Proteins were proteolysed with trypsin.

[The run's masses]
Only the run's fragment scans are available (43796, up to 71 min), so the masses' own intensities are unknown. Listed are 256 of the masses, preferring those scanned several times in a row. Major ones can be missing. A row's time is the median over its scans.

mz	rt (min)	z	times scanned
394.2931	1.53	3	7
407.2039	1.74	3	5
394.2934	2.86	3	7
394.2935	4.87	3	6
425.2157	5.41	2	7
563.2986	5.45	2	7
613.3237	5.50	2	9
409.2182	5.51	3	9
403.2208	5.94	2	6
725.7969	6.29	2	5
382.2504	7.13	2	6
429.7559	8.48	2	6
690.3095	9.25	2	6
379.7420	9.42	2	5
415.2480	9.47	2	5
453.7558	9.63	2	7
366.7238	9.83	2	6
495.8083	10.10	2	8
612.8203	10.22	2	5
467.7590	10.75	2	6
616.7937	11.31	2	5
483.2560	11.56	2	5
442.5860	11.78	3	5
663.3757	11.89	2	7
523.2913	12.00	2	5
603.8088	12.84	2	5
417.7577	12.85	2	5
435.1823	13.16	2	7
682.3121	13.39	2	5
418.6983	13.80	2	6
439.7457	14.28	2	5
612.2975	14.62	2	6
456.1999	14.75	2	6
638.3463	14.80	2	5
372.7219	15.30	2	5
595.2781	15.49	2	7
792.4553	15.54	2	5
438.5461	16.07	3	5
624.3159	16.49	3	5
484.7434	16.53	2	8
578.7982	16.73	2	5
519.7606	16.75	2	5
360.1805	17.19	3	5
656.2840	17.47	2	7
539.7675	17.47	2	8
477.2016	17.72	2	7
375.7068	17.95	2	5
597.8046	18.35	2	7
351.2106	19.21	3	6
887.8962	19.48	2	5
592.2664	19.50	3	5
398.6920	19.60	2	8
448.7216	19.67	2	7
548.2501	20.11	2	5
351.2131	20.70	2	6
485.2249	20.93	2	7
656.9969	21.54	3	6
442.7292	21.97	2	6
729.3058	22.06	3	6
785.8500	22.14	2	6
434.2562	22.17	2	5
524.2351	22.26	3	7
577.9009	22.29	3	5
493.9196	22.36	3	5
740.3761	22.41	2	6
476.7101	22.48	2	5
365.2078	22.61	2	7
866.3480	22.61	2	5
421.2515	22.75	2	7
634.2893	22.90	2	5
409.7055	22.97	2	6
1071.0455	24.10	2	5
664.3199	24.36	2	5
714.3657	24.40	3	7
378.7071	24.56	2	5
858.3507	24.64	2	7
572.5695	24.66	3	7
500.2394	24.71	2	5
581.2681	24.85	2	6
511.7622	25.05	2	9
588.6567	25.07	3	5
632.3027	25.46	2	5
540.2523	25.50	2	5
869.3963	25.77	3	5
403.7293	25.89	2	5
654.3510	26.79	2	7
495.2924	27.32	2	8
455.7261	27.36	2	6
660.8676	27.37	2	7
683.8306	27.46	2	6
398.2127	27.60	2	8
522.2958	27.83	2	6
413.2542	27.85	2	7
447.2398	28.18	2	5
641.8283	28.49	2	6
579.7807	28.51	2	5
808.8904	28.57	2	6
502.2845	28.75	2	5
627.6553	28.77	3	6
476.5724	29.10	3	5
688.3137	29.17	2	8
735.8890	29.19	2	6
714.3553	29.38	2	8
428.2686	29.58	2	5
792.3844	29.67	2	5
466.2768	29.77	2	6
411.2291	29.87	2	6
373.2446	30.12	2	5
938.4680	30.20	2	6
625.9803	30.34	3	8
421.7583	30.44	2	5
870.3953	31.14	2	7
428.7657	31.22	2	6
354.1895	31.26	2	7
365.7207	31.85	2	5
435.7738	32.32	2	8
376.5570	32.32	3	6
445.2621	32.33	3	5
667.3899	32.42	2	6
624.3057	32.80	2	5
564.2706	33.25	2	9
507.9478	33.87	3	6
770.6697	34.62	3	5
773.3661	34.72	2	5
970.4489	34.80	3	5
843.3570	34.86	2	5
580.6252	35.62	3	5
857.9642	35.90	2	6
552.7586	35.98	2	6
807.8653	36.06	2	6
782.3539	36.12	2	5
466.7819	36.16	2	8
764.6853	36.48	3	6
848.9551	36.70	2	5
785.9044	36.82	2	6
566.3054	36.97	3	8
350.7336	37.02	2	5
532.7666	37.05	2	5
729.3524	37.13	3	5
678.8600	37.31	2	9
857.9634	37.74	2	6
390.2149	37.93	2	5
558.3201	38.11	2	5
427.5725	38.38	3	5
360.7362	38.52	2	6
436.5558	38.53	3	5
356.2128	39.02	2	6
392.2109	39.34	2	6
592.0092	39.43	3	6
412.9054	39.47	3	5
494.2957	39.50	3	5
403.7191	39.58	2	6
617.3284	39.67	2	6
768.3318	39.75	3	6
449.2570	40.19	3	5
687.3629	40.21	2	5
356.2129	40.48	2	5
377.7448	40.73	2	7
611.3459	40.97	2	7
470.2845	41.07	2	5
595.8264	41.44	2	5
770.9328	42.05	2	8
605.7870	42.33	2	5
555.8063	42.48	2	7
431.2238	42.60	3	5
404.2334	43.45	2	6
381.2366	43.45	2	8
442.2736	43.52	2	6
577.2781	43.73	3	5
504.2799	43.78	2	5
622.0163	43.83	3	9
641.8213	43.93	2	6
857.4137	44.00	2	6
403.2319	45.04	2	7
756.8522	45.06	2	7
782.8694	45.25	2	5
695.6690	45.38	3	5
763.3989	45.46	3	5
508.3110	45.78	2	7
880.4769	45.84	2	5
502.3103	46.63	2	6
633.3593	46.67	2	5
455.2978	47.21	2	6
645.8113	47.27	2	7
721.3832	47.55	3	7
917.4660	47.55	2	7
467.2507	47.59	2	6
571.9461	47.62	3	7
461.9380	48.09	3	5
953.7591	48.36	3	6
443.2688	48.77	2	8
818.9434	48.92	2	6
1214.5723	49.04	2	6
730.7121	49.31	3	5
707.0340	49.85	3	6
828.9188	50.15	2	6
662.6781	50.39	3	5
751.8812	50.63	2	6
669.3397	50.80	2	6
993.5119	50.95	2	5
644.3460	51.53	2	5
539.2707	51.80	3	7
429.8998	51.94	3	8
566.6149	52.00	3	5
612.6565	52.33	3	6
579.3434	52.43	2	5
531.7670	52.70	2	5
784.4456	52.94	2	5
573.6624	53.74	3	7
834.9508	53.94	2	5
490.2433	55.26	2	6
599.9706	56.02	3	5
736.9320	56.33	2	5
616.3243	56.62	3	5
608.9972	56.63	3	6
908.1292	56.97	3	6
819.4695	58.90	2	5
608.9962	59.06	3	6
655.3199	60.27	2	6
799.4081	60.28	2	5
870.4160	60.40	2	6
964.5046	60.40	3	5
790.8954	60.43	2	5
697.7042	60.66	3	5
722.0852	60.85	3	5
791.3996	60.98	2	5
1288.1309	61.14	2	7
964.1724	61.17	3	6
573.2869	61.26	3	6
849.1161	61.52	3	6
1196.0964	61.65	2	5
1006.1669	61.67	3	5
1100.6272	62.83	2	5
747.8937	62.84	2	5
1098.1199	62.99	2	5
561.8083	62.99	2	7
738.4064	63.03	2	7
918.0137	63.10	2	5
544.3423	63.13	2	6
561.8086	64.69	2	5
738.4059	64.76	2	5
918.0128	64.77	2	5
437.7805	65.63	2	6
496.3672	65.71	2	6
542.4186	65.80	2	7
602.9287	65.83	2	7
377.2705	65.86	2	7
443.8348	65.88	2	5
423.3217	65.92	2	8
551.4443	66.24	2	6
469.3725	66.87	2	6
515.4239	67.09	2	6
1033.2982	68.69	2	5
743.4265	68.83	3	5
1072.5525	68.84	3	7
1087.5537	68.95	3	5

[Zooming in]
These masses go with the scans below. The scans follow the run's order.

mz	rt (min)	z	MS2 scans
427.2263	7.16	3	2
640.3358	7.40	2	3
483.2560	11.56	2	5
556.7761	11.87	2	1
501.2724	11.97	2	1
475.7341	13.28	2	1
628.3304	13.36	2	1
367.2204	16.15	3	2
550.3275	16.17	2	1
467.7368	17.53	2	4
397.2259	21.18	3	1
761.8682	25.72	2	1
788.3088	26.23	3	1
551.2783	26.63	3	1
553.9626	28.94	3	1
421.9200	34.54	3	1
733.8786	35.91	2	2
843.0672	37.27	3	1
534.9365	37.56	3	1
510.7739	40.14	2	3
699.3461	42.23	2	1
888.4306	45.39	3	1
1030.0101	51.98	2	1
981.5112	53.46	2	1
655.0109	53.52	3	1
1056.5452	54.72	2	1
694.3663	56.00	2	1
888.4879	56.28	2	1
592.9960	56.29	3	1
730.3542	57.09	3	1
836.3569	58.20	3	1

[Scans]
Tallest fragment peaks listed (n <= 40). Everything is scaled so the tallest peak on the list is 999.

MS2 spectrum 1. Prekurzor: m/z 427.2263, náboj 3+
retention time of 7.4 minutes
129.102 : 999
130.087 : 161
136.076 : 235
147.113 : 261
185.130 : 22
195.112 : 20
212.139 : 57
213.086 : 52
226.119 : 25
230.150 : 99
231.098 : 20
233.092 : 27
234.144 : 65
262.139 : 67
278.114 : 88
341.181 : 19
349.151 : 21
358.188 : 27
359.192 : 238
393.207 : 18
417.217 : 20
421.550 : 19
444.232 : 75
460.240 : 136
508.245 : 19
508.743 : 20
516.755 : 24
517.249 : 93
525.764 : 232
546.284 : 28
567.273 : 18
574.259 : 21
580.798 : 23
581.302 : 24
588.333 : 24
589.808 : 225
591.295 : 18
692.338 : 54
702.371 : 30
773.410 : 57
Fragment assignments:
m/z 147.113: y1 +K
m/z 262.139: y2 +D
m/z 359.192: y3 +P
m/z 460.240: y4 +T
m/z 588.333: y5 +K
m/z 702.371: y6 +N
m/z 773.410: y7 +A
m/z 444.232: y8^2 +N
m/z 525.764: y9^2 +Y
m/z 589.808: y10^2 +K
m/z 230.150: b2 +TK
m/z 393.207: b3 +Y
m/z 692.338: b6 +NAN
m/z 567.273: b10^2
m/z 129.102: y1-H2O
m/z 130.087: y1-NH3
m/z 341.181: y3-H2O
m/z 516.755: y9-H2O^2
m/z 517.249: y9-NH3^2
m/z 580.798: y10-H2O^2
m/z 581.302: y10-NH3^2
m/z 212.139: b2-H2O
m/z 421.550: p-NH3^3
m/z 213.086: int. PD
m/z 278.114: int. YN
m/z 349.151: int. YNA
m/z 136.076: Y immonium
Suggested sequence: TKYNANKTPDK (99%)

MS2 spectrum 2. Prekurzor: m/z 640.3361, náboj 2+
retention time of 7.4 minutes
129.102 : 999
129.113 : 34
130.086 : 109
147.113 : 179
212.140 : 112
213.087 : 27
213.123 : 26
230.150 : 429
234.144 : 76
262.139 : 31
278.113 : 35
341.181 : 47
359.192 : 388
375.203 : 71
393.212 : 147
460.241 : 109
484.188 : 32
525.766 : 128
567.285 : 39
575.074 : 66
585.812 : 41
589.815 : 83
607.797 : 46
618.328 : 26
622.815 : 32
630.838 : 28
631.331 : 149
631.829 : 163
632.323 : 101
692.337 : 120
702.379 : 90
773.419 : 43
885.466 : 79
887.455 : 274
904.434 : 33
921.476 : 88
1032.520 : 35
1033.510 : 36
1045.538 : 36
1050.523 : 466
Same neutral mass as scan 1, at another charge and at about the same time. Recurring here: scan 1's y1, y2, y3, y4, y6, y7, y9^2 and y10^2.
Fragment assignments:
m/z 147.113: y1 +K
m/z 262.139: y2 +D
m/z 359.192: y3 +P
m/z 460.241: y4 +T
m/z 702.379: y6 +NK
m/z 773.419: y7 +A
m/z 887.455: y8 +N
m/z 1050.523: y9 +Y
m/z 525.766: y9^2
m/z 589.815: y10^2 +K
m/z 230.150: b2 +TK
m/z 393.212: b3 +Y
m/z 692.337: b6 +NAN
m/z 921.476: b8 +KT
m/z 567.285: b10^2 +PD
m/z 129.102: y1-H2O
m/z 130.086: y1-NH3
m/z 341.181: y3-H2O
m/z 1032.520: y9-H2O
m/z 212.140: b2-H2O
m/z 213.123: b2-NH3
m/z 375.203: b3-H2O
m/z 631.331: p-H2O^2
m/z 631.829: p-NH3^2
m/z 213.087: int. PD
m/z 278.113: int. YN
Suggested sequence: TKYNANKTPDK (99%)

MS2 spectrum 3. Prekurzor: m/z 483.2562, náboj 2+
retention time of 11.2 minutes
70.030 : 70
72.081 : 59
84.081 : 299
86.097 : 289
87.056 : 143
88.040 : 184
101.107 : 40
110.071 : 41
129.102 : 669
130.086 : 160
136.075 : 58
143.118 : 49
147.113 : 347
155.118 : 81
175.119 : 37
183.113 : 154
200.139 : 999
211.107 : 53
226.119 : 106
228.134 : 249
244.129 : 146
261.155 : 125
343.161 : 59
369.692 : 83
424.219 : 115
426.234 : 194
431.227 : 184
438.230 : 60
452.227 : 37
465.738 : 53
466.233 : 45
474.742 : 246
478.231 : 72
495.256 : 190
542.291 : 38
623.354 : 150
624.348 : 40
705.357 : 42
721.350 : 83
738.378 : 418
Fragment assignments:
m/z 147.113: y1 +K
m/z 261.155: y2 +N
m/z 424.219: y3 +Y
m/z 244.129: b2 +KD
m/z 542.291: b5 +IAN
m/z 705.357: b6 +Y
m/z 129.102: y1-H2O
m/z 130.086: y1-NH3
m/z 226.119: b2-H2O
m/z 101.107: a1
m/z 474.742: p-NH3^2
m/z 84.081: K-NH3 immonium
m/z 86.097: L/I immonium
m/z 87.056: N immonium
m/z 88.040: D immonium
m/z 136.075: Y immonium
Suggested sequence: KDIANYNK (60%); NISFNDKK (5%)
Another sequence also explains some of the peaks.

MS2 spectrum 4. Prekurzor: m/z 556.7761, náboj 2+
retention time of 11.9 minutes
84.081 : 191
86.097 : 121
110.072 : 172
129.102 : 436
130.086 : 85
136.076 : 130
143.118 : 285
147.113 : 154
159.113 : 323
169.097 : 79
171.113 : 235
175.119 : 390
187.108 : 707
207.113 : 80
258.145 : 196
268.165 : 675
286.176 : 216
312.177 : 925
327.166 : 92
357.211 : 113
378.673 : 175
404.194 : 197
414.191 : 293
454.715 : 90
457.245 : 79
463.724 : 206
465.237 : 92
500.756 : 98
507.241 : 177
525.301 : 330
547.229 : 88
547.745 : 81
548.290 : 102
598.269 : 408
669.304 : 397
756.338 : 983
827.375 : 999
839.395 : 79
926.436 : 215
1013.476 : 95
Fragment assignments:
m/z 175.119: y1 +R
m/z 312.177: y2 +H
m/z 598.269: y5 +GND
m/z 669.304: y6 +A
m/z 756.338: y7 +S
m/z 378.673: y7^2
m/z 827.375: y8 +A
m/z 414.191: y8^2
m/z 926.436: y9 +V
m/z 463.724: y9^2
m/z 1013.476: y10 +S
m/z 507.241: y10^2
m/z 187.108: b2 +VS
m/z 286.176: b3 +V
m/z 357.211: b4 +A
m/z 454.715: y9-H2O^2
m/z 169.097: b2-H2O
m/z 268.165: b3-H2O
m/z 159.113: a2
m/z 143.118: int. VA-CO
m/z 171.113: int. VA
m/z 258.145: int. SVA
m/z 110.072: H immonium
Suggested sequence: VSVASAGNDHR (99%)

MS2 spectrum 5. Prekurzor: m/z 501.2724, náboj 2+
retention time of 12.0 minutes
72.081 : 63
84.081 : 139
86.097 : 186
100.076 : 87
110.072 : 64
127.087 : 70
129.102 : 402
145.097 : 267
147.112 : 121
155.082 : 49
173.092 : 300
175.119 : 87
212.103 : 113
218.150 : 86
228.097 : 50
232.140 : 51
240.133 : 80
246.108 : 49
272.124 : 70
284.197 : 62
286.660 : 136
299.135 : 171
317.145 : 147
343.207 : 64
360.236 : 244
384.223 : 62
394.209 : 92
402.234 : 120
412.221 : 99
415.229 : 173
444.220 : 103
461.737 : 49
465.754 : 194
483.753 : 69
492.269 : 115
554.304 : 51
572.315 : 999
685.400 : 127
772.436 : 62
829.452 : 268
Fragment assignments:
m/z 147.112: y1 +K
m/z 360.236: y3 +GR
m/z 572.315: y5 +PD
m/z 286.660: y5^2
m/z 685.400: y6 +L
m/z 343.207: y6^2
m/z 772.436: y7 +S
m/z 829.452: y8 +G
m/z 415.229: y8^2
m/z 465.754: y9^2 +T
m/z 173.092: b2 +AT
m/z 317.145: b4 +GS
m/z 129.102: y1-H2O
m/z 554.304: y5-H2O
m/z 155.082: b2-H2O
m/z 212.103: b3-H2O
m/z 299.135: b4-H2O
m/z 412.221: b5-H2O
m/z 145.097: a2
m/z 492.269: p-H2O^2
m/z 228.097: int. TGS-H2O
m/z 246.108: int. TGS
m/z 84.081: K-NH3 immonium
m/z 86.097: L/I immonium
Suggested sequence: ATGSLPDGRK (99%)

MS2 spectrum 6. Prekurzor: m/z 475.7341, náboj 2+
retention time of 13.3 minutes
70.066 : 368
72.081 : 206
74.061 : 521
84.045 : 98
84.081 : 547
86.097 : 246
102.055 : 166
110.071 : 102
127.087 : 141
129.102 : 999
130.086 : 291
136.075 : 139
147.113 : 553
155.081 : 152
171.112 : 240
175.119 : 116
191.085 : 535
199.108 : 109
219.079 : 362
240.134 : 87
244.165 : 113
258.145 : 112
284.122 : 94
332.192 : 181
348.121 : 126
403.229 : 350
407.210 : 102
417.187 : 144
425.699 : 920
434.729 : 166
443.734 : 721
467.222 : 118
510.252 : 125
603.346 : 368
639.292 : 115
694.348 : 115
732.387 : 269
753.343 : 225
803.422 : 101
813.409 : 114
Fragment assignments:
m/z 147.113: y1 +K
m/z 332.192: y3 +GQ
m/z 403.229: y4 +A
m/z 603.346: y6 +SI
m/z 732.387: y7 +E
m/z 803.422: y8 +A
m/z 219.079: b2 +M[+15.9949]A
m/z 348.121: b3 +E
m/z 129.102: y1-H2O
m/z 130.086: y1-NH3
m/z 258.145: y2-NH3
m/z 155.081: b2-CH4SO
m/z 284.122: b3-CH4SO
m/z 191.085: a2
m/z 443.734: p-CH4SO^2
m/z 467.222: p-NH3^2
m/z 84.045: E-H2O immonium
m/z 84.081: K-NH3 immonium
m/z 86.097: L/I immonium
m/z 102.055: E immonium
Suggested sequence: M[+15.9949]AESIAGQK (99%)

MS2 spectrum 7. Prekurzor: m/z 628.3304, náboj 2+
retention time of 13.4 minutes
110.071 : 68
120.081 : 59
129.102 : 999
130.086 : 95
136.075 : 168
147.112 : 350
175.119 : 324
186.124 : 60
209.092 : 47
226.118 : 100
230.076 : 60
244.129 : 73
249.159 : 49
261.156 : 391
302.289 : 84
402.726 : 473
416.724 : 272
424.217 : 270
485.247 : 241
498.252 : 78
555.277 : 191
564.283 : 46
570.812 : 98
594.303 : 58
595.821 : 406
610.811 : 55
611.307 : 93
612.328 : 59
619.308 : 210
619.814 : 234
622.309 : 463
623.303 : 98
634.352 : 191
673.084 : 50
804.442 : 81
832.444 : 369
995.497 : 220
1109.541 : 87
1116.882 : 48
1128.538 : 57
Fragment assignments:
m/z 147.112: y1 +K
m/z 261.156: y2 +N
m/z 424.217: y3 +Y
m/z 634.352: y5 +PL
m/z 570.812: y9^2
m/z 230.076: b2 +DN
m/z 485.247: b4 +VR
m/z 622.309: b5 +H
m/z 832.444: b7 +PL
m/z 416.724: b7^2
m/z 995.497: b8 +Y
m/z 498.252: b8^2
m/z 1109.541: b9 +N
m/z 555.277: b9^2
m/z 129.102: y1-H2O
m/z 130.086: y1-NH3
m/z 244.129: y2-NH3
m/z 804.442: a7
m/z 619.814: p-NH3^2
m/z 110.071: H immonium
m/z 136.075: Y immonium
Suggested sequence: DNVRHPLYNK (99%)

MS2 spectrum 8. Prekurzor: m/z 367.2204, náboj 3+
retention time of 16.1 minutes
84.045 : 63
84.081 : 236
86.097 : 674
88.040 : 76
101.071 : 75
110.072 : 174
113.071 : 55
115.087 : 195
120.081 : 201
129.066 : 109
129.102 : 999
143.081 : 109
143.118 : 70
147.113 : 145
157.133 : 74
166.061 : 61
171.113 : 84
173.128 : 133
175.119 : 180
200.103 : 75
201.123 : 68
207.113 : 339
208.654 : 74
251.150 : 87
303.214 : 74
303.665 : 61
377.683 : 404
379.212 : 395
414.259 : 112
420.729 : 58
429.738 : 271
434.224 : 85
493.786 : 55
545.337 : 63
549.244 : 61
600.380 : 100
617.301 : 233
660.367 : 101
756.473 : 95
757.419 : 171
Fragment assignments:
m/z 175.119: y1 +R
m/z 303.214: y2 +K
m/z 208.654: y3^2 +I
m/z 545.337: y4 +E
m/z 660.367: y5 +D
m/z 757.419: y6 +P
m/z 379.212: y6^2
m/z 429.738: y7^2 +T
m/z 493.786: y8^2 +K
m/z 420.729: y7-H2O^2
m/z 84.045: E-H2O immonium
m/z 84.081: K-NH3 immonium
m/z 86.097: L/I immonium
m/z 88.040: D immonium
Suggested sequence: LKTPDEIKR (99%)

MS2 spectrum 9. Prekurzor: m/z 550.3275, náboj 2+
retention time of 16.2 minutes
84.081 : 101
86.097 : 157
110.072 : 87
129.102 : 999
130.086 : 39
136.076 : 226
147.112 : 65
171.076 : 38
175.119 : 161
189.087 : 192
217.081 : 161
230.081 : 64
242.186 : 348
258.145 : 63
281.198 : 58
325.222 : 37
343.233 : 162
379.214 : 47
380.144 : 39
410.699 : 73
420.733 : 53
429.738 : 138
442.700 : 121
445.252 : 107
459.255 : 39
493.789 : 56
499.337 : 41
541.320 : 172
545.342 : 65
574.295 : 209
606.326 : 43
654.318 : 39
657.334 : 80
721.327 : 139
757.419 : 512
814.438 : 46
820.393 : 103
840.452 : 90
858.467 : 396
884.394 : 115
The same neutral mass as scan 8, in a different charge state and at about the same time. Recurring here: scan 8's y1, y4, y6, y6^2, y7^2 and y8^2.
Fragment assignments:
m/z 175.119: y1 +R
m/z 545.342: y4 +EIK
m/z 757.419: y6 +PD
m/z 379.214: y6^2
m/z 858.467: y7 +T
m/z 429.738: y7^2
m/z 493.789: y8^2 +K
m/z 242.186: b2 +LK
m/z 343.233: b3 +T
m/z 840.452: y7-H2O
m/z 420.733: y7-H2O^2
m/z 325.222: b3-H2O
m/z 541.320: p-H2O^2
m/z 84.081: K-NH3 immonium
m/z 86.097: L/I immonium
Suggested sequence: LKTPDEIKR (98%)
Likely also present: SEYM[+15.9949]EGNVR, charge 2, m/z 550.74; its peaks: b2 217.081, b3 380.144, y4 445.252, y5 574.295, y6 721.327, y7 884.394

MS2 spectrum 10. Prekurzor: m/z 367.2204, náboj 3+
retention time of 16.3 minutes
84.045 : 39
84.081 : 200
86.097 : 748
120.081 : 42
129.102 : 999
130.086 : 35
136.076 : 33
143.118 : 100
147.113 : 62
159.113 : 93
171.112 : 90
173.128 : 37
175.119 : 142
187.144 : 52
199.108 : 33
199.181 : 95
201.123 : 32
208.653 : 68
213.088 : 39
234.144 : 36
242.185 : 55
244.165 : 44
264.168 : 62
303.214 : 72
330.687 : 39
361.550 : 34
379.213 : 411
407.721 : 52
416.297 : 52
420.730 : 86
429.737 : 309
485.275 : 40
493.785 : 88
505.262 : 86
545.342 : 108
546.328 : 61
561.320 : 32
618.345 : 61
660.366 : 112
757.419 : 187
Same precursor as scan 8 and at about the same time. Recurring here: that scan's y2, y3^2, y4, y5, y6, y6^2, y7^2 and y8^2.
Fragment assignments:
m/z 175.119: y1 +R
m/z 303.214: y2 +K
m/z 416.297: y3 +I
m/z 208.653: y3^2
m/z 545.342: y4 +E
m/z 660.366: y5 +D
m/z 330.687: y5^2
m/z 757.419: y6 +P
m/z 379.213: y6^2
m/z 429.737: y7^2 +T
m/z 493.785: y8^2 +K
m/z 242.185: b2 +LK
m/z 264.168: y4-H2O^2
m/z 420.730: y7-H2O^2
m/z 485.275: y8-NH3^2
m/z 171.112: int. TP-CO
m/z 199.108: int. TP
m/z 213.088: int. PD
m/z 84.045: E-H2O immonium
m/z 84.081: K-NH3 immonium
m/z 86.097: L/I immonium
Suggested sequence: LKTPDEIKR (99%)

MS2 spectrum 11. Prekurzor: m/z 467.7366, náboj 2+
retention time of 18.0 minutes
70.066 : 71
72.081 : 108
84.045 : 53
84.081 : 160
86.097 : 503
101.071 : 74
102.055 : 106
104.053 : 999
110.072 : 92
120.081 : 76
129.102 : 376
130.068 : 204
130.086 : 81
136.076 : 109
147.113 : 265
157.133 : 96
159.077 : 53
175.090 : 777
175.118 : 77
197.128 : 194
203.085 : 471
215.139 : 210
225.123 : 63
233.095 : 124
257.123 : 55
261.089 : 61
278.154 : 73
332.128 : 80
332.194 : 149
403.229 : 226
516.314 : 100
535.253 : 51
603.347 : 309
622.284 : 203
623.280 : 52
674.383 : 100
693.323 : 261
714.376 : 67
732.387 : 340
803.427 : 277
Relative to scan 6, the neutral mass is about 16.00 Da lighter. Recurring here: scan 6's y1, y3, y4, y6, y7 and y8. Moved by the same mass: that scan's b2 to 203.085, b3 to 332.128.
Fragment assignments:
m/z 147.113: y1 +K
m/z 332.194: y3 +GQ
m/z 403.229: y4 +A
m/z 516.314: y5 +I
m/z 603.347: y6 +S
m/z 732.387: y7 +E
m/z 803.427: y8 +A
m/z 203.085: b2 +MA
m/z 332.128: b3 +E
m/z 129.102: y1-H2O
m/z 130.086: y1-NH3
m/z 714.376: y7-H2O
m/z 175.090: a2
m/z 257.123: int. AGQ
m/z 84.045: E-H2O immonium
m/z 84.081: K-NH3 immonium
m/z 86.097: L/I immonium
m/z 101.071: Q immonium
m/z 102.055: E immonium
m/z 104.053: M immonium
Suggested sequence: MAESIAGQK (99%)

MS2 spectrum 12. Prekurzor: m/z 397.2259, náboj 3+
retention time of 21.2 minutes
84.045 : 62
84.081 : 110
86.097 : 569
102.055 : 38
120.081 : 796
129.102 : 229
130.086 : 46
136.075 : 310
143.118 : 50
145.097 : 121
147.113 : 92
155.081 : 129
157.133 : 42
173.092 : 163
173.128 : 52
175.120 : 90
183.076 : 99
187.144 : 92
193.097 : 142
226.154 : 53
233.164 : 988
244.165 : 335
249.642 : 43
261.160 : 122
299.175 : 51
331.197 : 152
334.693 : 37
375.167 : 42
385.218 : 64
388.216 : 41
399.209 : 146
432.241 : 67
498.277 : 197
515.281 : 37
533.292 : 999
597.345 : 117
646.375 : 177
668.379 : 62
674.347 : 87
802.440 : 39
Fragment assignments:
m/z 175.120: y1 +R
m/z 674.347: y6
m/z 802.440: y7 +K
m/z 173.092: b2 +AT
m/z 155.081: b2-H2O
m/z 145.097: a2
m/z 84.045: E-H2O immonium
m/z 84.081: K-NH3 immonium
m/z 86.097: L/I immonium
m/z 102.055: E immonium
Suggested sequence: ATTIKLEGEAR via the M+1 peak (65%)

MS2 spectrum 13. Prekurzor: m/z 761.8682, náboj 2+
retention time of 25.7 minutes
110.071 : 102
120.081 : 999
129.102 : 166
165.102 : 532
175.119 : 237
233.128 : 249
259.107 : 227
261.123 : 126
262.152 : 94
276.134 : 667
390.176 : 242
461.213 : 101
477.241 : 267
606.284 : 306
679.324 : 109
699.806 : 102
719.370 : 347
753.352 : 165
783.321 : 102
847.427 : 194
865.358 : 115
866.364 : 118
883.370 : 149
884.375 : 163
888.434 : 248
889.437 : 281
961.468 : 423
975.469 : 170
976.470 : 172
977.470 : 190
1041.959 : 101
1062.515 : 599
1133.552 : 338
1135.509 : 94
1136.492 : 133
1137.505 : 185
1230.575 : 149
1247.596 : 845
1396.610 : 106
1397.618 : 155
Fragment assignments:
m/z 175.119: y1 +R
m/z 262.152: y2 +S
m/z 477.241: y4 +NT
m/z 606.284: y5 +E
m/z 719.370: y6 +L
m/z 847.427: y7 +Q
m/z 961.468: y8 +N
m/z 1062.515: y9 +T
m/z 1133.552: y10 +A
m/z 1247.596: y11 +N
m/z 276.134: b2 +FQ
m/z 390.176: b3 +N
m/z 461.213: b4 +A
m/z 1230.575: y11-NH3
m/z 679.324: y12-H2O^2
m/z 259.107: b2-NH3
m/z 753.352: p-NH3^2
m/z 120.081: F immonium
Suggested sequence: FQNATNQLENTSR (99%)

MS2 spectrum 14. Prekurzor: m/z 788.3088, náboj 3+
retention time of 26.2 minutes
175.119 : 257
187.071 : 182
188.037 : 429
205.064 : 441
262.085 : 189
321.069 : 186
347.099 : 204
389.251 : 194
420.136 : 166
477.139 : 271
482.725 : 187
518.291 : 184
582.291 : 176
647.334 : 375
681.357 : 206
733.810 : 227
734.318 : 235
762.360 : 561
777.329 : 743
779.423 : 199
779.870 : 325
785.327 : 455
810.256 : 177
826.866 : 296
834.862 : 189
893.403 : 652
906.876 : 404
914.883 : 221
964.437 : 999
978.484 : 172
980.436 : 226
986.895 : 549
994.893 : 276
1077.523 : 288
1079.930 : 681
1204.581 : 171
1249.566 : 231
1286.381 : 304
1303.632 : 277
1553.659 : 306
Fragment assignments:
m/z 389.251: y3 +NKK
m/z 518.291: y4 +E
m/z 647.334: y5 +E
m/z 762.360: y6 +D
m/z 893.403: y7 +M
m/z 964.437: y8 +A
m/z 482.725: y8^2
m/z 1077.523: y9 +I
m/z 1249.566: y11 +GD
m/z 733.810: y13^2 +GC[+57.0215]
m/z 1553.659: y14 +S
m/z 777.329: y14^2
m/z 826.866: y15^2 +V
m/z 906.876: y16^2 +C[+57.0215]
m/z 986.895: y17^2 +C[+57.0215]
m/z 1079.930: y19^2 +GE
m/z 205.064: b2 +GM[+15.9949]
m/z 262.085: b3 +G
m/z 810.256: b7
m/z 1286.381: b12
m/z 187.071: int. GE
m/z 321.069: int. C[+57.0215]C[+57.0215]
m/z 347.099: int. GEC[+57.0215]
m/z 420.136: int. C[+57.0215]C[+57.0215]V
m/z 734.318: y13^2 isotope
Suggested sequence: GM[+15.9949]GEC[+57.0215]C[+57.0215]VSGC[+57.0215]GDIAMDEENKK (99%)

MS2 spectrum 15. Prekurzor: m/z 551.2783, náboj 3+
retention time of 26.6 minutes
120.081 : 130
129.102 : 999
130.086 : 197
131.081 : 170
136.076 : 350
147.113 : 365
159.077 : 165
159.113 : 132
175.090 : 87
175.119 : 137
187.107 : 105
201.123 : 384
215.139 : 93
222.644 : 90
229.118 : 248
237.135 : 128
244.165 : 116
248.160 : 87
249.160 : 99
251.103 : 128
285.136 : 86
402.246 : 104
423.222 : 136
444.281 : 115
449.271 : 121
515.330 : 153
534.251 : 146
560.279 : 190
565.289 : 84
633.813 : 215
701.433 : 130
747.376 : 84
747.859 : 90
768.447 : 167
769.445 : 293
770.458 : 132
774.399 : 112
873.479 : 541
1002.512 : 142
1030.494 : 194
Fragment assignments: none
Suggested sequence: not identified

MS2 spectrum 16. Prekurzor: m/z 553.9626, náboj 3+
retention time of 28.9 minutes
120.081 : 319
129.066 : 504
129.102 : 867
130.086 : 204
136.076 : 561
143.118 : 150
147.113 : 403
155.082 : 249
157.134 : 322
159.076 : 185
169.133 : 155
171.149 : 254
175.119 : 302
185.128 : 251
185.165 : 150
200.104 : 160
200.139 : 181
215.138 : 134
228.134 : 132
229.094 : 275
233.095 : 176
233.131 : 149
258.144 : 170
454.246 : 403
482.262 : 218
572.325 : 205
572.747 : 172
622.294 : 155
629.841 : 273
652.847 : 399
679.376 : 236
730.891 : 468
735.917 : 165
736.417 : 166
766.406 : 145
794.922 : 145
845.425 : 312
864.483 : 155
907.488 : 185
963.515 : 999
Fragment assignments:
m/z 147.113: y1 +K
m/z 963.515: y8
m/z 482.262: y8^2
m/z 652.847: y11^2 +NNI
m/z 730.891: y13^2 +GV
m/z 766.406: y14^2 +A
m/z 794.922: y15^2 +G
m/z 129.066: b2 +AG
m/z 200.104: b3 +A
m/z 129.102: y1-H2O
m/z 130.086: y1-NH3
m/z 258.144: y2-H2O
m/z 228.134: int. AGV
m/z 136.076: Y immonium
Suggested sequence: AGAGVNNIPVKEYAEK (90%)

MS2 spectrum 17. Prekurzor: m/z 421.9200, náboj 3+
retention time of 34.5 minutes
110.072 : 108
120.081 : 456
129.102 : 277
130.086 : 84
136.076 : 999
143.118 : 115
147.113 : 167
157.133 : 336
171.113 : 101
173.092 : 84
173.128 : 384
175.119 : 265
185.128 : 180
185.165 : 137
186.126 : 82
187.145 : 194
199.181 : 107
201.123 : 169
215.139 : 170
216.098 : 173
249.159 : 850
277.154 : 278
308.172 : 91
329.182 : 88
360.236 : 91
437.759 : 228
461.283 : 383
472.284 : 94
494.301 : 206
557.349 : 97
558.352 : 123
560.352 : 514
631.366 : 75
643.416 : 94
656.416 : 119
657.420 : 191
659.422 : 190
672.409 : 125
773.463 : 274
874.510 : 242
Fragment assignments:
m/z 175.119: y1 +R
m/z 360.236: y3 +GK
m/z 461.283: y4 +T
m/z 560.352: y5 +V
m/z 659.422: y6 +V
m/z 773.463: y7 +N
m/z 874.510: y8 +T
m/z 437.759: y8^2
m/z 494.301: y9^2 +L
m/z 277.154: b2 +LY
m/z 249.159: a2
m/z 173.128: int. VT-CO
m/z 186.126: int. GK
m/z 187.145: int. LT-CO
m/z 201.123: int. VT
m/z 215.139: int. LT
m/z 216.098: int. TN
m/z 329.182: int. LTN
m/z 136.076: Y immonium
Suggested sequence: LYLTNVVTGKR (99%)

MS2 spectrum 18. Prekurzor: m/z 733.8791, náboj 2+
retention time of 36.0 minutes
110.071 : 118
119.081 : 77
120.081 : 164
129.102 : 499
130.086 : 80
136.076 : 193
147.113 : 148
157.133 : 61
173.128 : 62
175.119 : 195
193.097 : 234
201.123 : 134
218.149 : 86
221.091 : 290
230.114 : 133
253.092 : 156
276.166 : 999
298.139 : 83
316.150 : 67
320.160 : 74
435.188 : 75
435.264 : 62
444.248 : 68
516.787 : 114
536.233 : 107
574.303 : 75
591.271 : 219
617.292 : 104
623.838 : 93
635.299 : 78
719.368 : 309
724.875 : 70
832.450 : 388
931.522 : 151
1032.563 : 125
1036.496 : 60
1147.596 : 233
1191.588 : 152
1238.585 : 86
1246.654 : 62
Fragment assignments:
m/z 175.119: y1 +R
m/z 276.166: y2 +T
m/z 591.271: y5 +AED
m/z 719.368: y6 +K
m/z 832.450: y7 +I
m/z 931.522: y8 +V
m/z 1032.563: y9 +T
m/z 516.787: y9^2
m/z 1147.596: y10 +D
m/z 574.303: y10^2
m/z 1246.654: y11 +V
m/z 623.838: y11^2
m/z 221.091: b2 +GY
m/z 320.160: b3 +V
m/z 435.188: b4 +D
m/z 536.233: b5 +T
m/z 635.299: b6 +V
m/z 1191.588: b11
m/z 617.292: b6-H2O
m/z 193.097: a2
m/z 724.875: p-H2O^2
m/z 173.128: int. TV-CO
m/z 201.123: int. TV
m/z 298.139: int. VDT-H2O
m/z 316.150: int. VDT
m/z 136.076: Y immonium
Suggested sequence: GYVDTVIKAEDTR (99%)

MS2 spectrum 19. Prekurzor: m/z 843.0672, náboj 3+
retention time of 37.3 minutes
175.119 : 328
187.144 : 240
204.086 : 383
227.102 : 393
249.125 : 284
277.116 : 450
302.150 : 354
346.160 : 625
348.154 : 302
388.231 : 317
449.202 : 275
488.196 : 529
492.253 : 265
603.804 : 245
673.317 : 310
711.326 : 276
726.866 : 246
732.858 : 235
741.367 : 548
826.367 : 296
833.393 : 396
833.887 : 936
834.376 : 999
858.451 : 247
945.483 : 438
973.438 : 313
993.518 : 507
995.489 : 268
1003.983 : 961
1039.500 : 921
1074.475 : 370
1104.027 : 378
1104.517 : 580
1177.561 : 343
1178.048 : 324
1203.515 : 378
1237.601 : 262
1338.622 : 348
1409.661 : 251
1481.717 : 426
Fragment assignments:
m/z 711.326: y6
m/z 826.367: y7 +D
m/z 973.438: y8 +F
m/z 1074.475: y9 +T
m/z 1203.515: y10 +E
m/z 1003.983: y17^2
m/z 1039.500: y18^2 +A
m/z 1104.027: y19^2 +E
m/z 1177.561: y20^2 +F
m/z 449.202: b4
m/z 726.866: b13^2
m/z 302.150: b3-H2O
m/z 603.804: b11-H2O^2
m/z 348.154: int. FEA
Suggested sequence: ATFEAPLRHNSVETFDEYNTGK via the M+1 peak (90%)

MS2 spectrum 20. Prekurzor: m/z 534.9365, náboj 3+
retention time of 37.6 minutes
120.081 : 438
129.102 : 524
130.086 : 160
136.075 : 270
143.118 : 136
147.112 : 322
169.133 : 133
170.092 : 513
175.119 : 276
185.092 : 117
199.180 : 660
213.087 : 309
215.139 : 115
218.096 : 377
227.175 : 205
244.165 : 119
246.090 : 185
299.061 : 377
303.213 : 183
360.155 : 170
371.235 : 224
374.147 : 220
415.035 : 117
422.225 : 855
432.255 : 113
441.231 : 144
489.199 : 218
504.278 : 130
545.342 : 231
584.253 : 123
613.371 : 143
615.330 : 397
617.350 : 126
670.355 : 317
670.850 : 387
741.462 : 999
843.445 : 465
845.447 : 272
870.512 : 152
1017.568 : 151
Fragment assignments:
m/z 147.112: y1 +K
m/z 303.213: y2 +R
m/z 432.255: y3 +E
m/z 545.342: y4 +I
m/z 741.462: y6 +PV
m/z 371.235: y6^2
m/z 870.512: y7 +E
m/z 1017.568: y8 +F
m/z 615.330: y10^2 +PD
m/z 246.090: b2 +NM
m/z 374.147: b3 +Q
m/z 129.102: y1-H2O
m/z 130.086: y1-NH3
m/z 670.355: y11-H2O^2
m/z 670.850: y11-NH3^2
m/z 218.096: a2
m/z 185.092: int. PD-CO
m/z 213.087: int. PD
m/z 360.155: int. PDF
m/z 489.199: int. PDFE
m/z 120.081: F immonium
Suggested sequence: NMQPDFEPVIERK (99%)

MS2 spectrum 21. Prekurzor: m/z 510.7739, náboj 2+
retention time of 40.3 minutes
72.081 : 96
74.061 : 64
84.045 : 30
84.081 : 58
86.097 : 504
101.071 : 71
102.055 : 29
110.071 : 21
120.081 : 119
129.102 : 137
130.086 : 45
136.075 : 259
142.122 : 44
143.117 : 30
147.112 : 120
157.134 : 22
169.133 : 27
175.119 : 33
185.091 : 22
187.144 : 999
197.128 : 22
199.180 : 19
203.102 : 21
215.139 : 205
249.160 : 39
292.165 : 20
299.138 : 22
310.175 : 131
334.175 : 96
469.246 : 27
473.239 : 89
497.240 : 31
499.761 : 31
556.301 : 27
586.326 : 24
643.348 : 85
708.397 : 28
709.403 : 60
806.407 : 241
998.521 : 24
Fragment assignments:
m/z 147.112: y1 +K
m/z 310.175: y2 +Y
m/z 473.239: y3 +Y
m/z 586.326: y4 +I
m/z 643.348: y5 +G
m/z 806.407: y6 +Y
m/z 215.139: b2 +TL
m/z 129.102: y1-H2O
m/z 130.086: y1-NH3
m/z 292.165: y2-H2O
m/z 197.128: b2-H2O
m/z 74.061: a1
m/z 187.144: a2
m/z 334.175: int. LYG
m/z 497.240: int. YGIY
m/z 84.081: K-NH3 immonium
m/z 86.097: L/I immonium
m/z 136.075: Y immonium
Suggested sequence: TLYGIYYK (99%)

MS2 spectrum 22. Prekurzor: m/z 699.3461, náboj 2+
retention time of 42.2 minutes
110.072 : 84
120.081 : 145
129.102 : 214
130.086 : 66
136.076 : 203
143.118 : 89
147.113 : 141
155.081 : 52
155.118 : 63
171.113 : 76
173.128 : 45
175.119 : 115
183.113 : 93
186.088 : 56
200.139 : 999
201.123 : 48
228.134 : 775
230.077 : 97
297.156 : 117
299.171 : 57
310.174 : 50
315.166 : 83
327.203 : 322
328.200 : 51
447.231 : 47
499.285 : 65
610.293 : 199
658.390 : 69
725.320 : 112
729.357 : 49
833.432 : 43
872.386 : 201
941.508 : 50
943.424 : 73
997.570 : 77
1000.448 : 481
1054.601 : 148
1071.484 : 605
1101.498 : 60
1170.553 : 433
Fragment assignments:
m/z 175.119: y1 +R
m/z 447.231: y4 +SGQ
m/z 610.293: y5 +Y
m/z 725.320: y6 +D
m/z 872.386: y7 +F
m/z 943.424: y8 +A
m/z 1000.448: y9 +G
m/z 1071.484: y10 +A
m/z 1170.553: y11 +V
m/z 228.134: b2 +NI
m/z 327.203: b3 +V
m/z 310.174: b3-NH3
m/z 200.139: a2
m/z 143.118: int. VA-CO
m/z 171.113: int. VA
m/z 186.088: int. GQ
m/z 299.171: int. VAGA
m/z 120.081: F immonium
m/z 136.076: Y immonium
Suggested sequence: NIVAGAFDYSGQR (99%)

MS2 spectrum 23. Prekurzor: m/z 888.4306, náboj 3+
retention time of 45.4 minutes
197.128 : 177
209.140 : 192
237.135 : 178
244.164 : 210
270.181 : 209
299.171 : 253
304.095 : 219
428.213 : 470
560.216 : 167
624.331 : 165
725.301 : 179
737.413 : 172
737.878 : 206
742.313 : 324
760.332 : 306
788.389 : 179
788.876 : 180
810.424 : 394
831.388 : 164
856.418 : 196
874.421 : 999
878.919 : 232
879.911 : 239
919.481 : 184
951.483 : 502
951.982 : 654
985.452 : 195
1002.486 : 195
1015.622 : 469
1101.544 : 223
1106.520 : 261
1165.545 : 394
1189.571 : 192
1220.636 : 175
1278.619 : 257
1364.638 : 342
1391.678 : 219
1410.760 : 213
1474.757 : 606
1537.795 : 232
Fragment assignments:
m/z 874.421: y8
m/z 1002.486: y9 +Q
m/z 1165.545: y10 +Y
m/z 1278.619: y11 +L
m/z 1474.757: y13 +PV
m/z 737.878: y13^2
m/z 951.483: y17^2
m/z 304.095: b3 +MGD
m/z 560.216: b6 +ANA
m/z 760.332: b8 +SI
m/z 810.424: y8-CH4SO
m/z 985.452: y9-NH3
m/z 1101.544: y10-CH4SO
m/z 1410.760: y13-CH4SO
m/z 919.481: y17-CH4SO^2
m/z 742.313: b8-H2O
m/z 428.213: int. PTTQ
m/z 624.331: int. PTTQPV
m/z 951.982: y17^2 isotope
Suggested sequence: MGDANASIPTTQPVLYQPM[+15.9949]FAAHGK via the M+2 peak (75%); MGDANASIPTTQPVLYQP[+15.9949]MFAAHGK via the M+2 peak (5%)
The fragments leave the site open.

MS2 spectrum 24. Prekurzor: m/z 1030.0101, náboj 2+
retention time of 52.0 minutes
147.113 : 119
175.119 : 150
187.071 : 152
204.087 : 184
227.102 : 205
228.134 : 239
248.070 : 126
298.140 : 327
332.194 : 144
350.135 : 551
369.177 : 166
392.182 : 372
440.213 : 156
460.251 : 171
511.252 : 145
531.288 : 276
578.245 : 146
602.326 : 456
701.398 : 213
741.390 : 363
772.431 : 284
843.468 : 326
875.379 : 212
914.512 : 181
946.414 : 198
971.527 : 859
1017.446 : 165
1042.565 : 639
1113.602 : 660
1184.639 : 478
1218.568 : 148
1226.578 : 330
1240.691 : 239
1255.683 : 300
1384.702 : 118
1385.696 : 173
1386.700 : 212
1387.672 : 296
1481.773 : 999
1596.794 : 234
Fragment assignments:
m/z 147.113: y1 +K
m/z 332.194: y3 +GQ
m/z 460.251: y4 +Q
m/z 531.288: y5 +A
m/z 602.326: y6 +A
m/z 701.398: y7 +V
m/z 772.431: y8 +A
m/z 843.468: y9 +A
m/z 914.512: y10 +A
m/z 971.527: y11 +G
m/z 1042.565: y12 +A
m/z 1113.602: y13 +A
m/z 1184.639: y14 +A
m/z 1255.683: y15 +A
m/z 1481.773: y17 +PE
m/z 741.390: y17^2
m/z 1596.794: y18 +D
m/z 187.071: b2 +GE
m/z 350.135: b3 +Y
m/z 578.245: b5 +LD
m/z 875.379: b8 +PEA
m/z 946.414: b9 +A
m/z 1017.446: b10 +A
m/z 227.102: int. PE
m/z 298.140: int. PEA
m/z 369.177: int. PEAA
m/z 392.182: int. YLD
m/z 440.213: int. PEAAA
m/z 511.252: int. PEAAAA
Suggested sequence: GEYLDPEAAAAGAAAVAAQGQK (99%)

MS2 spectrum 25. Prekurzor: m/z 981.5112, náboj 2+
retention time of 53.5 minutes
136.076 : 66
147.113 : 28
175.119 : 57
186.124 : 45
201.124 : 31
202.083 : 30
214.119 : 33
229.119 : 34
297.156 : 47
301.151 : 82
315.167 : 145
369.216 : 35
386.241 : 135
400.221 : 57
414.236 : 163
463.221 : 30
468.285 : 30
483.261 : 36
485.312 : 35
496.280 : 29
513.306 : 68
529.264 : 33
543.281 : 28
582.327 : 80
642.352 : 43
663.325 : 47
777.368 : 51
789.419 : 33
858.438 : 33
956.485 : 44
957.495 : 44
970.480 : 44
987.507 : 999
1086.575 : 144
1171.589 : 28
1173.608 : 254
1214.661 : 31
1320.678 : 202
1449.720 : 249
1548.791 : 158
Fragment assignments:
m/z 175.119: y1 +R
m/z 663.325: y6
m/z 777.368: y7 +N
m/z 987.507: y9 +PL
m/z 1086.575: y10 +V
m/z 1173.608: y11 +S
m/z 1320.678: y12 +F
m/z 1449.720: y13 +E
m/z 1548.791: y14 +V
m/z 201.124: b2 +LS
m/z 315.167: b3 +N
m/z 414.236: b4 +V
m/z 513.306: b5 +V
m/z 642.352: b6 +E
m/z 789.419: b7 +F
m/z 970.480: y9-NH3
m/z 297.156: b3-H2O
m/z 496.280: b5-NH3
m/z 858.438: b8-H2O
m/z 386.241: a4
m/z 485.312: a5
m/z 186.124: int. NV-CO
m/z 202.083: int. SN
m/z 214.119: int. NV
m/z 229.119: int. VE
m/z 301.151: int. SNV
m/z 400.221: int. SNVV
m/z 463.221: int. VEFS
Suggested sequence: LSNVVEFSVPLNGC[+57.0215]GTIR (99%)

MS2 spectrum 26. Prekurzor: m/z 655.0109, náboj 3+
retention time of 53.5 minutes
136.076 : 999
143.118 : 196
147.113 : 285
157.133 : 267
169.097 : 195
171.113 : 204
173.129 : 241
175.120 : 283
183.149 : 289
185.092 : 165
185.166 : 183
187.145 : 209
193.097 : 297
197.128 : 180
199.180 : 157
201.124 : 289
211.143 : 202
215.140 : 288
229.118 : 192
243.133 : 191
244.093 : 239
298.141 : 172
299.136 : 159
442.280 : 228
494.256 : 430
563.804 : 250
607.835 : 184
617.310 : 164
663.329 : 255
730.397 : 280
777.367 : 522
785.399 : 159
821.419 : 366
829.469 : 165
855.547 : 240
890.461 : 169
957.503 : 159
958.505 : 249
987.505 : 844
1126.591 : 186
Fragment assignments:
m/z 175.120: y1 +R
m/z 663.329: y6
m/z 777.367: y7 +N
m/z 890.461: y8 +L
m/z 987.505: y9 +P
m/z 494.256: y9^2
m/z 201.124: b2 +LS
m/z 298.141: b3-NH3
m/z 957.503: b9-H2O
m/z 173.129: a2
m/z 958.505: b9-H2O isotope
Suggested sequence: LSNVVEFSVPLNGC[+57.0215]GTIR via the M+1 peak (90%)

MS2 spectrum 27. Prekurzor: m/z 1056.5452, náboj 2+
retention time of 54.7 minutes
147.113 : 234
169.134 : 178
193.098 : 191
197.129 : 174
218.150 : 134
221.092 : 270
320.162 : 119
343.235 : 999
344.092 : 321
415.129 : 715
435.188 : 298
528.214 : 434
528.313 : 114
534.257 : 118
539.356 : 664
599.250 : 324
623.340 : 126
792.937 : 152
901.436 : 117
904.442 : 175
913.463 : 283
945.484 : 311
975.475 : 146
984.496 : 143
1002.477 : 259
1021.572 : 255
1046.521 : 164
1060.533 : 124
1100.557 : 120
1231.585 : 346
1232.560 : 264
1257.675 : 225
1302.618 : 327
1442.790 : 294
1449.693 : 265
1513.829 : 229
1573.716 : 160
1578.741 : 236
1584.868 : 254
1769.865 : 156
Fragment assignments:
m/z 147.113: y1 +K
m/z 343.235: y3 +PV
m/z 539.356: y5 +PV
m/z 1257.675: y11
m/z 1442.790: y13 +GK
m/z 1513.829: y14 +A
m/z 1584.868: y15 +A
m/z 792.937: y15^2
m/z 344.092: b3 +C[+39.9949]EA
m/z 415.129: b4 +A
m/z 528.214: b5 +I
m/z 599.250: b6 +A
m/z 1002.477: b10
m/z 1573.716: b15
m/z 169.134: int. VP-CO
m/z 197.129: int. VP
Suggested sequence: C[+39.9949]EAAIAAGKFDDEIVPVPVK (70%)

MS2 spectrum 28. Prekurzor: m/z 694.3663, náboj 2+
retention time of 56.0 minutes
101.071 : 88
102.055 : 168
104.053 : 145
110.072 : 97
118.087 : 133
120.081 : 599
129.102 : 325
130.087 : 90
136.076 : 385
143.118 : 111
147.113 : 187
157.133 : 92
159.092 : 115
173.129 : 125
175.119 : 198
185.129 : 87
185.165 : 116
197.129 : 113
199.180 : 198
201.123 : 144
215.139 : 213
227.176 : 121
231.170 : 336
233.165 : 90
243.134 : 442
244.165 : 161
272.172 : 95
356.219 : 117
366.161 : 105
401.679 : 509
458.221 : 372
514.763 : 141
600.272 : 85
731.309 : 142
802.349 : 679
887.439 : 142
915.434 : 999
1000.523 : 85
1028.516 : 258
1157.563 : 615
Fragment assignments:
m/z 118.087: y1 +V
m/z 231.170: y2 +L
m/z 731.309: b7
m/z 366.161: b7^2
m/z 802.349: b8 +A
m/z 401.679: b8^2
m/z 915.434: b9 +I
m/z 458.221: b9^2
m/z 1028.516: b10 +I
m/z 514.763: b10^2
m/z 1157.563: b11 +E
m/z 887.439: a9
m/z 1000.523: a10
m/z 157.133: int. AI-CO
m/z 185.129: int. AI
m/z 199.180: int. II-CO
m/z 215.139: int. IE-CO
m/z 227.176: int. II
m/z 243.134: int. IE
m/z 356.219: int. IIE
m/z 102.055: E immonium
m/z 104.053: M immonium
Suggested sequence: RGDAAPM[+31.9898]AIIELV (45%)

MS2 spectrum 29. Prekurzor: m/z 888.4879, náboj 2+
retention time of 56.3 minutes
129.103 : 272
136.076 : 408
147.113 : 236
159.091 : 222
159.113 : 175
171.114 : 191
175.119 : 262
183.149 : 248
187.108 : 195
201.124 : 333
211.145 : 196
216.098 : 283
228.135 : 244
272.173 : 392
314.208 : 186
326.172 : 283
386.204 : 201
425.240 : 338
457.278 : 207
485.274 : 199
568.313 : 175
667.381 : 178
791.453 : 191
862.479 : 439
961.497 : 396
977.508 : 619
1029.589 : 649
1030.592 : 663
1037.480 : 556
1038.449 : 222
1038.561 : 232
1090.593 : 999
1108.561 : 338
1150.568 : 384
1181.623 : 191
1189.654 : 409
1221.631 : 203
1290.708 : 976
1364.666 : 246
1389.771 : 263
Fragment assignments:
m/z 175.119: y1 +R
m/z 272.173: y2 +P
m/z 862.479: y8
m/z 977.508: y9 +D
m/z 1090.593: y10 +L
m/z 1189.654: y11 +V
m/z 1290.708: y12 +T
m/z 1389.771: y13 +V
m/z 171.114: b2 +LG
m/z 386.204: b4 +SQ
m/z 485.274: b5 +V
m/z 568.313: b6-H2O
m/z 667.381: b7-H2O
m/z 457.278: a5
m/z 183.149: int. LP-CO
m/z 201.124: int. VT
m/z 211.145: int. LP
m/z 216.098: int. SQ
m/z 228.135: int. QV
m/z 314.208: int. TVL
Suggested sequence: LGSQVTVLDAATSFLPR via the M+1 peak (99%)

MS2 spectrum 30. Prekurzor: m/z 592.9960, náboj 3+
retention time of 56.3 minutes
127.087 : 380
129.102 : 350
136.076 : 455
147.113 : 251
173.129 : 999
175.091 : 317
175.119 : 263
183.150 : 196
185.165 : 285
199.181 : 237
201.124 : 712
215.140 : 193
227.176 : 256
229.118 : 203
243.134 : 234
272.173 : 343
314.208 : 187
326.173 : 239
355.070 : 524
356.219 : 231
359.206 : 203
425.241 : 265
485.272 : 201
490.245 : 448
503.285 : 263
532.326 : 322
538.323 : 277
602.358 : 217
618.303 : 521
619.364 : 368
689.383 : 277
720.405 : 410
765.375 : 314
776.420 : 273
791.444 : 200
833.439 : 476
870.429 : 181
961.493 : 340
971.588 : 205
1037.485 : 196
Fragment assignments:
m/z 175.119: y1 +R
m/z 272.173: y2 +P
m/z 532.326: y4 +FL
m/z 619.364: y5 +S
m/z 720.405: y6 +T
m/z 791.444: y7 +A
m/z 485.272: b5
Suggested sequence: LGSQVTVLDAATSFLPR via the M+2 peak (90%)

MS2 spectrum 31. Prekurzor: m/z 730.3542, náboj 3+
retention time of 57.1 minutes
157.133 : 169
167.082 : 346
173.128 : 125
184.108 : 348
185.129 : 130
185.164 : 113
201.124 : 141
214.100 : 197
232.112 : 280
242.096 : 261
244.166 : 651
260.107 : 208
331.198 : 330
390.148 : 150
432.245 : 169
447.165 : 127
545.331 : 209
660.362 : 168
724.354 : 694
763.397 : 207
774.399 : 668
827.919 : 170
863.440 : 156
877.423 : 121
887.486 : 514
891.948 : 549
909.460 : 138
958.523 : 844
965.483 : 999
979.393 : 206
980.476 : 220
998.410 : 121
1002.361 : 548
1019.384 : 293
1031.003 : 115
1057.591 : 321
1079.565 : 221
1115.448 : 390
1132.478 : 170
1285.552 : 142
Fragment assignments:
m/z 244.166: y2 +PK
m/z 331.198: y3 +S
m/z 432.245: y4 +T
m/z 545.331: y5 +L
m/z 660.362: y6 +D
m/z 774.399: y7 +N
m/z 887.486: y8 +I
m/z 958.523: y9 +A
m/z 1057.591: y10 +V
m/z 763.397: y14^2
m/z 827.919: y15^2 +E
m/z 863.440: y16^2 +A
m/z 891.948: y17^2 +G
m/z 965.483: y18^2 +F
m/z 1031.003: y19^2 +M
m/z 260.107: b2 +QM
m/z 1019.384: b9
m/z 1132.478: b10 +I
m/z 242.096: b2-H2O
m/z 390.148: b3-NH3
m/z 447.165: b4-NH3
m/z 1002.361: b9-NH3
m/z 1115.448: b10-NH3
m/z 1285.552: b12-NH3
m/z 232.112: a2
m/z 724.354: p-H2O^3
m/z 157.133: int. AI-CO
m/z 185.129: int. AI
Suggested sequence: QMFGAEGFEIVAINDLTSPK, carrying a sodium ion in place of a proton (+21.982 Da) at an undetermined site (90%)

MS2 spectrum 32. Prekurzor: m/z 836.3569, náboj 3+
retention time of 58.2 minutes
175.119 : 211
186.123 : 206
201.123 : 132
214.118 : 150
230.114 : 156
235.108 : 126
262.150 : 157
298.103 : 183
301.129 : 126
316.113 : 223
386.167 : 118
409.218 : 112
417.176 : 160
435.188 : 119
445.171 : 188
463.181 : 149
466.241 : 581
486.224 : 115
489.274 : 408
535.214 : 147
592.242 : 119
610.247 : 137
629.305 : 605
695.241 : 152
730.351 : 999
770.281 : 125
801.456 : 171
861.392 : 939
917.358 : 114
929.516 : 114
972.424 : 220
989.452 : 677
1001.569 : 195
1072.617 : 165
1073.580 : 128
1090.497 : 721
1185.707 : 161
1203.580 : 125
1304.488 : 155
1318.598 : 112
Fragment assignments:
m/z 175.119: y1 +R
m/z 262.150: y2 +S
m/z 409.218: y3 +F
m/z 466.241: y4 +G
m/z 629.305: y5 +Y
m/z 730.351: y6 +T
m/z 861.392: y7 +M
m/z 989.452: y8 +Q
m/z 1090.497: y9 +T
m/z 1203.580: y10 +L
m/z 1318.598: y11 +D
m/z 316.113: b3 +EAD
m/z 463.181: b4 +F
m/z 610.247: b5 +F
m/z 770.281: b6 +C[+57.0215]
m/z 917.358: b7 +F
m/z 1304.488: b11
m/z 972.424: y8-NH3
m/z 486.224: y8-H2O^2
m/z 298.103: b3-H2O
m/z 445.171: b4-H2O
m/z 592.242: b5-H2O
m/z 435.188: a4
m/z 230.114: int. TQ
m/z 235.108: int. FS
Suggested sequence: EADFFC[+57.0215]FGTNDLTQMTYGFSR (99%)

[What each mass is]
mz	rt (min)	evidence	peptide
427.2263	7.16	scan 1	TKYNANKTPDK
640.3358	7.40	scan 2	TKYNANKTPDK
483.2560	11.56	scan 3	KDIANYNK (uncertain)
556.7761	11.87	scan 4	VSVASAGNDHR
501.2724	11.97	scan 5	ATGSLPDGRK
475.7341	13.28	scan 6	M[+15.9949]AESIAGQK
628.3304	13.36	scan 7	DNVRHPLYNK
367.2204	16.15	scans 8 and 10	LKTPDEIKR
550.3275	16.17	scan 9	LKTPDEIKR
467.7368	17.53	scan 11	MAESIAGQK
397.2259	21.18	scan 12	ATTIKLEGEAR via the M+1 peak (uncertain)
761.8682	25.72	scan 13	FQNATNQLENTSR
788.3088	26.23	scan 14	GM[+15.9949]GEC[+57.0215]C[+57.0215]VSGC[+57.0215]GDIAMDEENKK
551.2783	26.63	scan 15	no label
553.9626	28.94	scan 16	AGAGVNNIPVKEYAEK
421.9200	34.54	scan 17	LYLTNVVTGKR
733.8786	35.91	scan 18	GYVDTVIKAEDTR
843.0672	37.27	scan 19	ATFEAPLRHNSVETFDEYNTGK via the M+1 peak
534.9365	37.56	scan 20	NMQPDFEPVIERK
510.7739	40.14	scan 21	TLYGIYYK
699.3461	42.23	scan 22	NIVAGAFDYSGQR
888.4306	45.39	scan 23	MGDANASIPTTQPVLYQPM[+15.9949]FAAHGK via the M+2 peak (site uncertain)
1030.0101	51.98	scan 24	GEYLDPEAAAAGAAAVAAQGQK
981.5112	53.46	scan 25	LSNVVEFSVPLNGC[+57.0215]GTIR
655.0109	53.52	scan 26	LSNVVEFSVPLNGC[+57.0215]GTIR via the M+1 peak
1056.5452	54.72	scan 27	C[+39.9949]EAAIAAGKFDDEIVPVPVK (uncertain)
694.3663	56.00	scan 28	RGDAAPM[+31.9898]AIIELV (only a guess)
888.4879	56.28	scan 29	LGSQVTVLDAATSFLPR via the M+1 peak
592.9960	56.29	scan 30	LGSQVTVLDAATSFLPR via the M+2 peak
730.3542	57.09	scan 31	QMFGAEGFEIVAINDLTSPK, carrying a sodium ion in place of a proton (+21.982 Da) at an undetermined site
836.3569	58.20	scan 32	EADFFC[+57.0215]FGTNDLTQMTYGFSR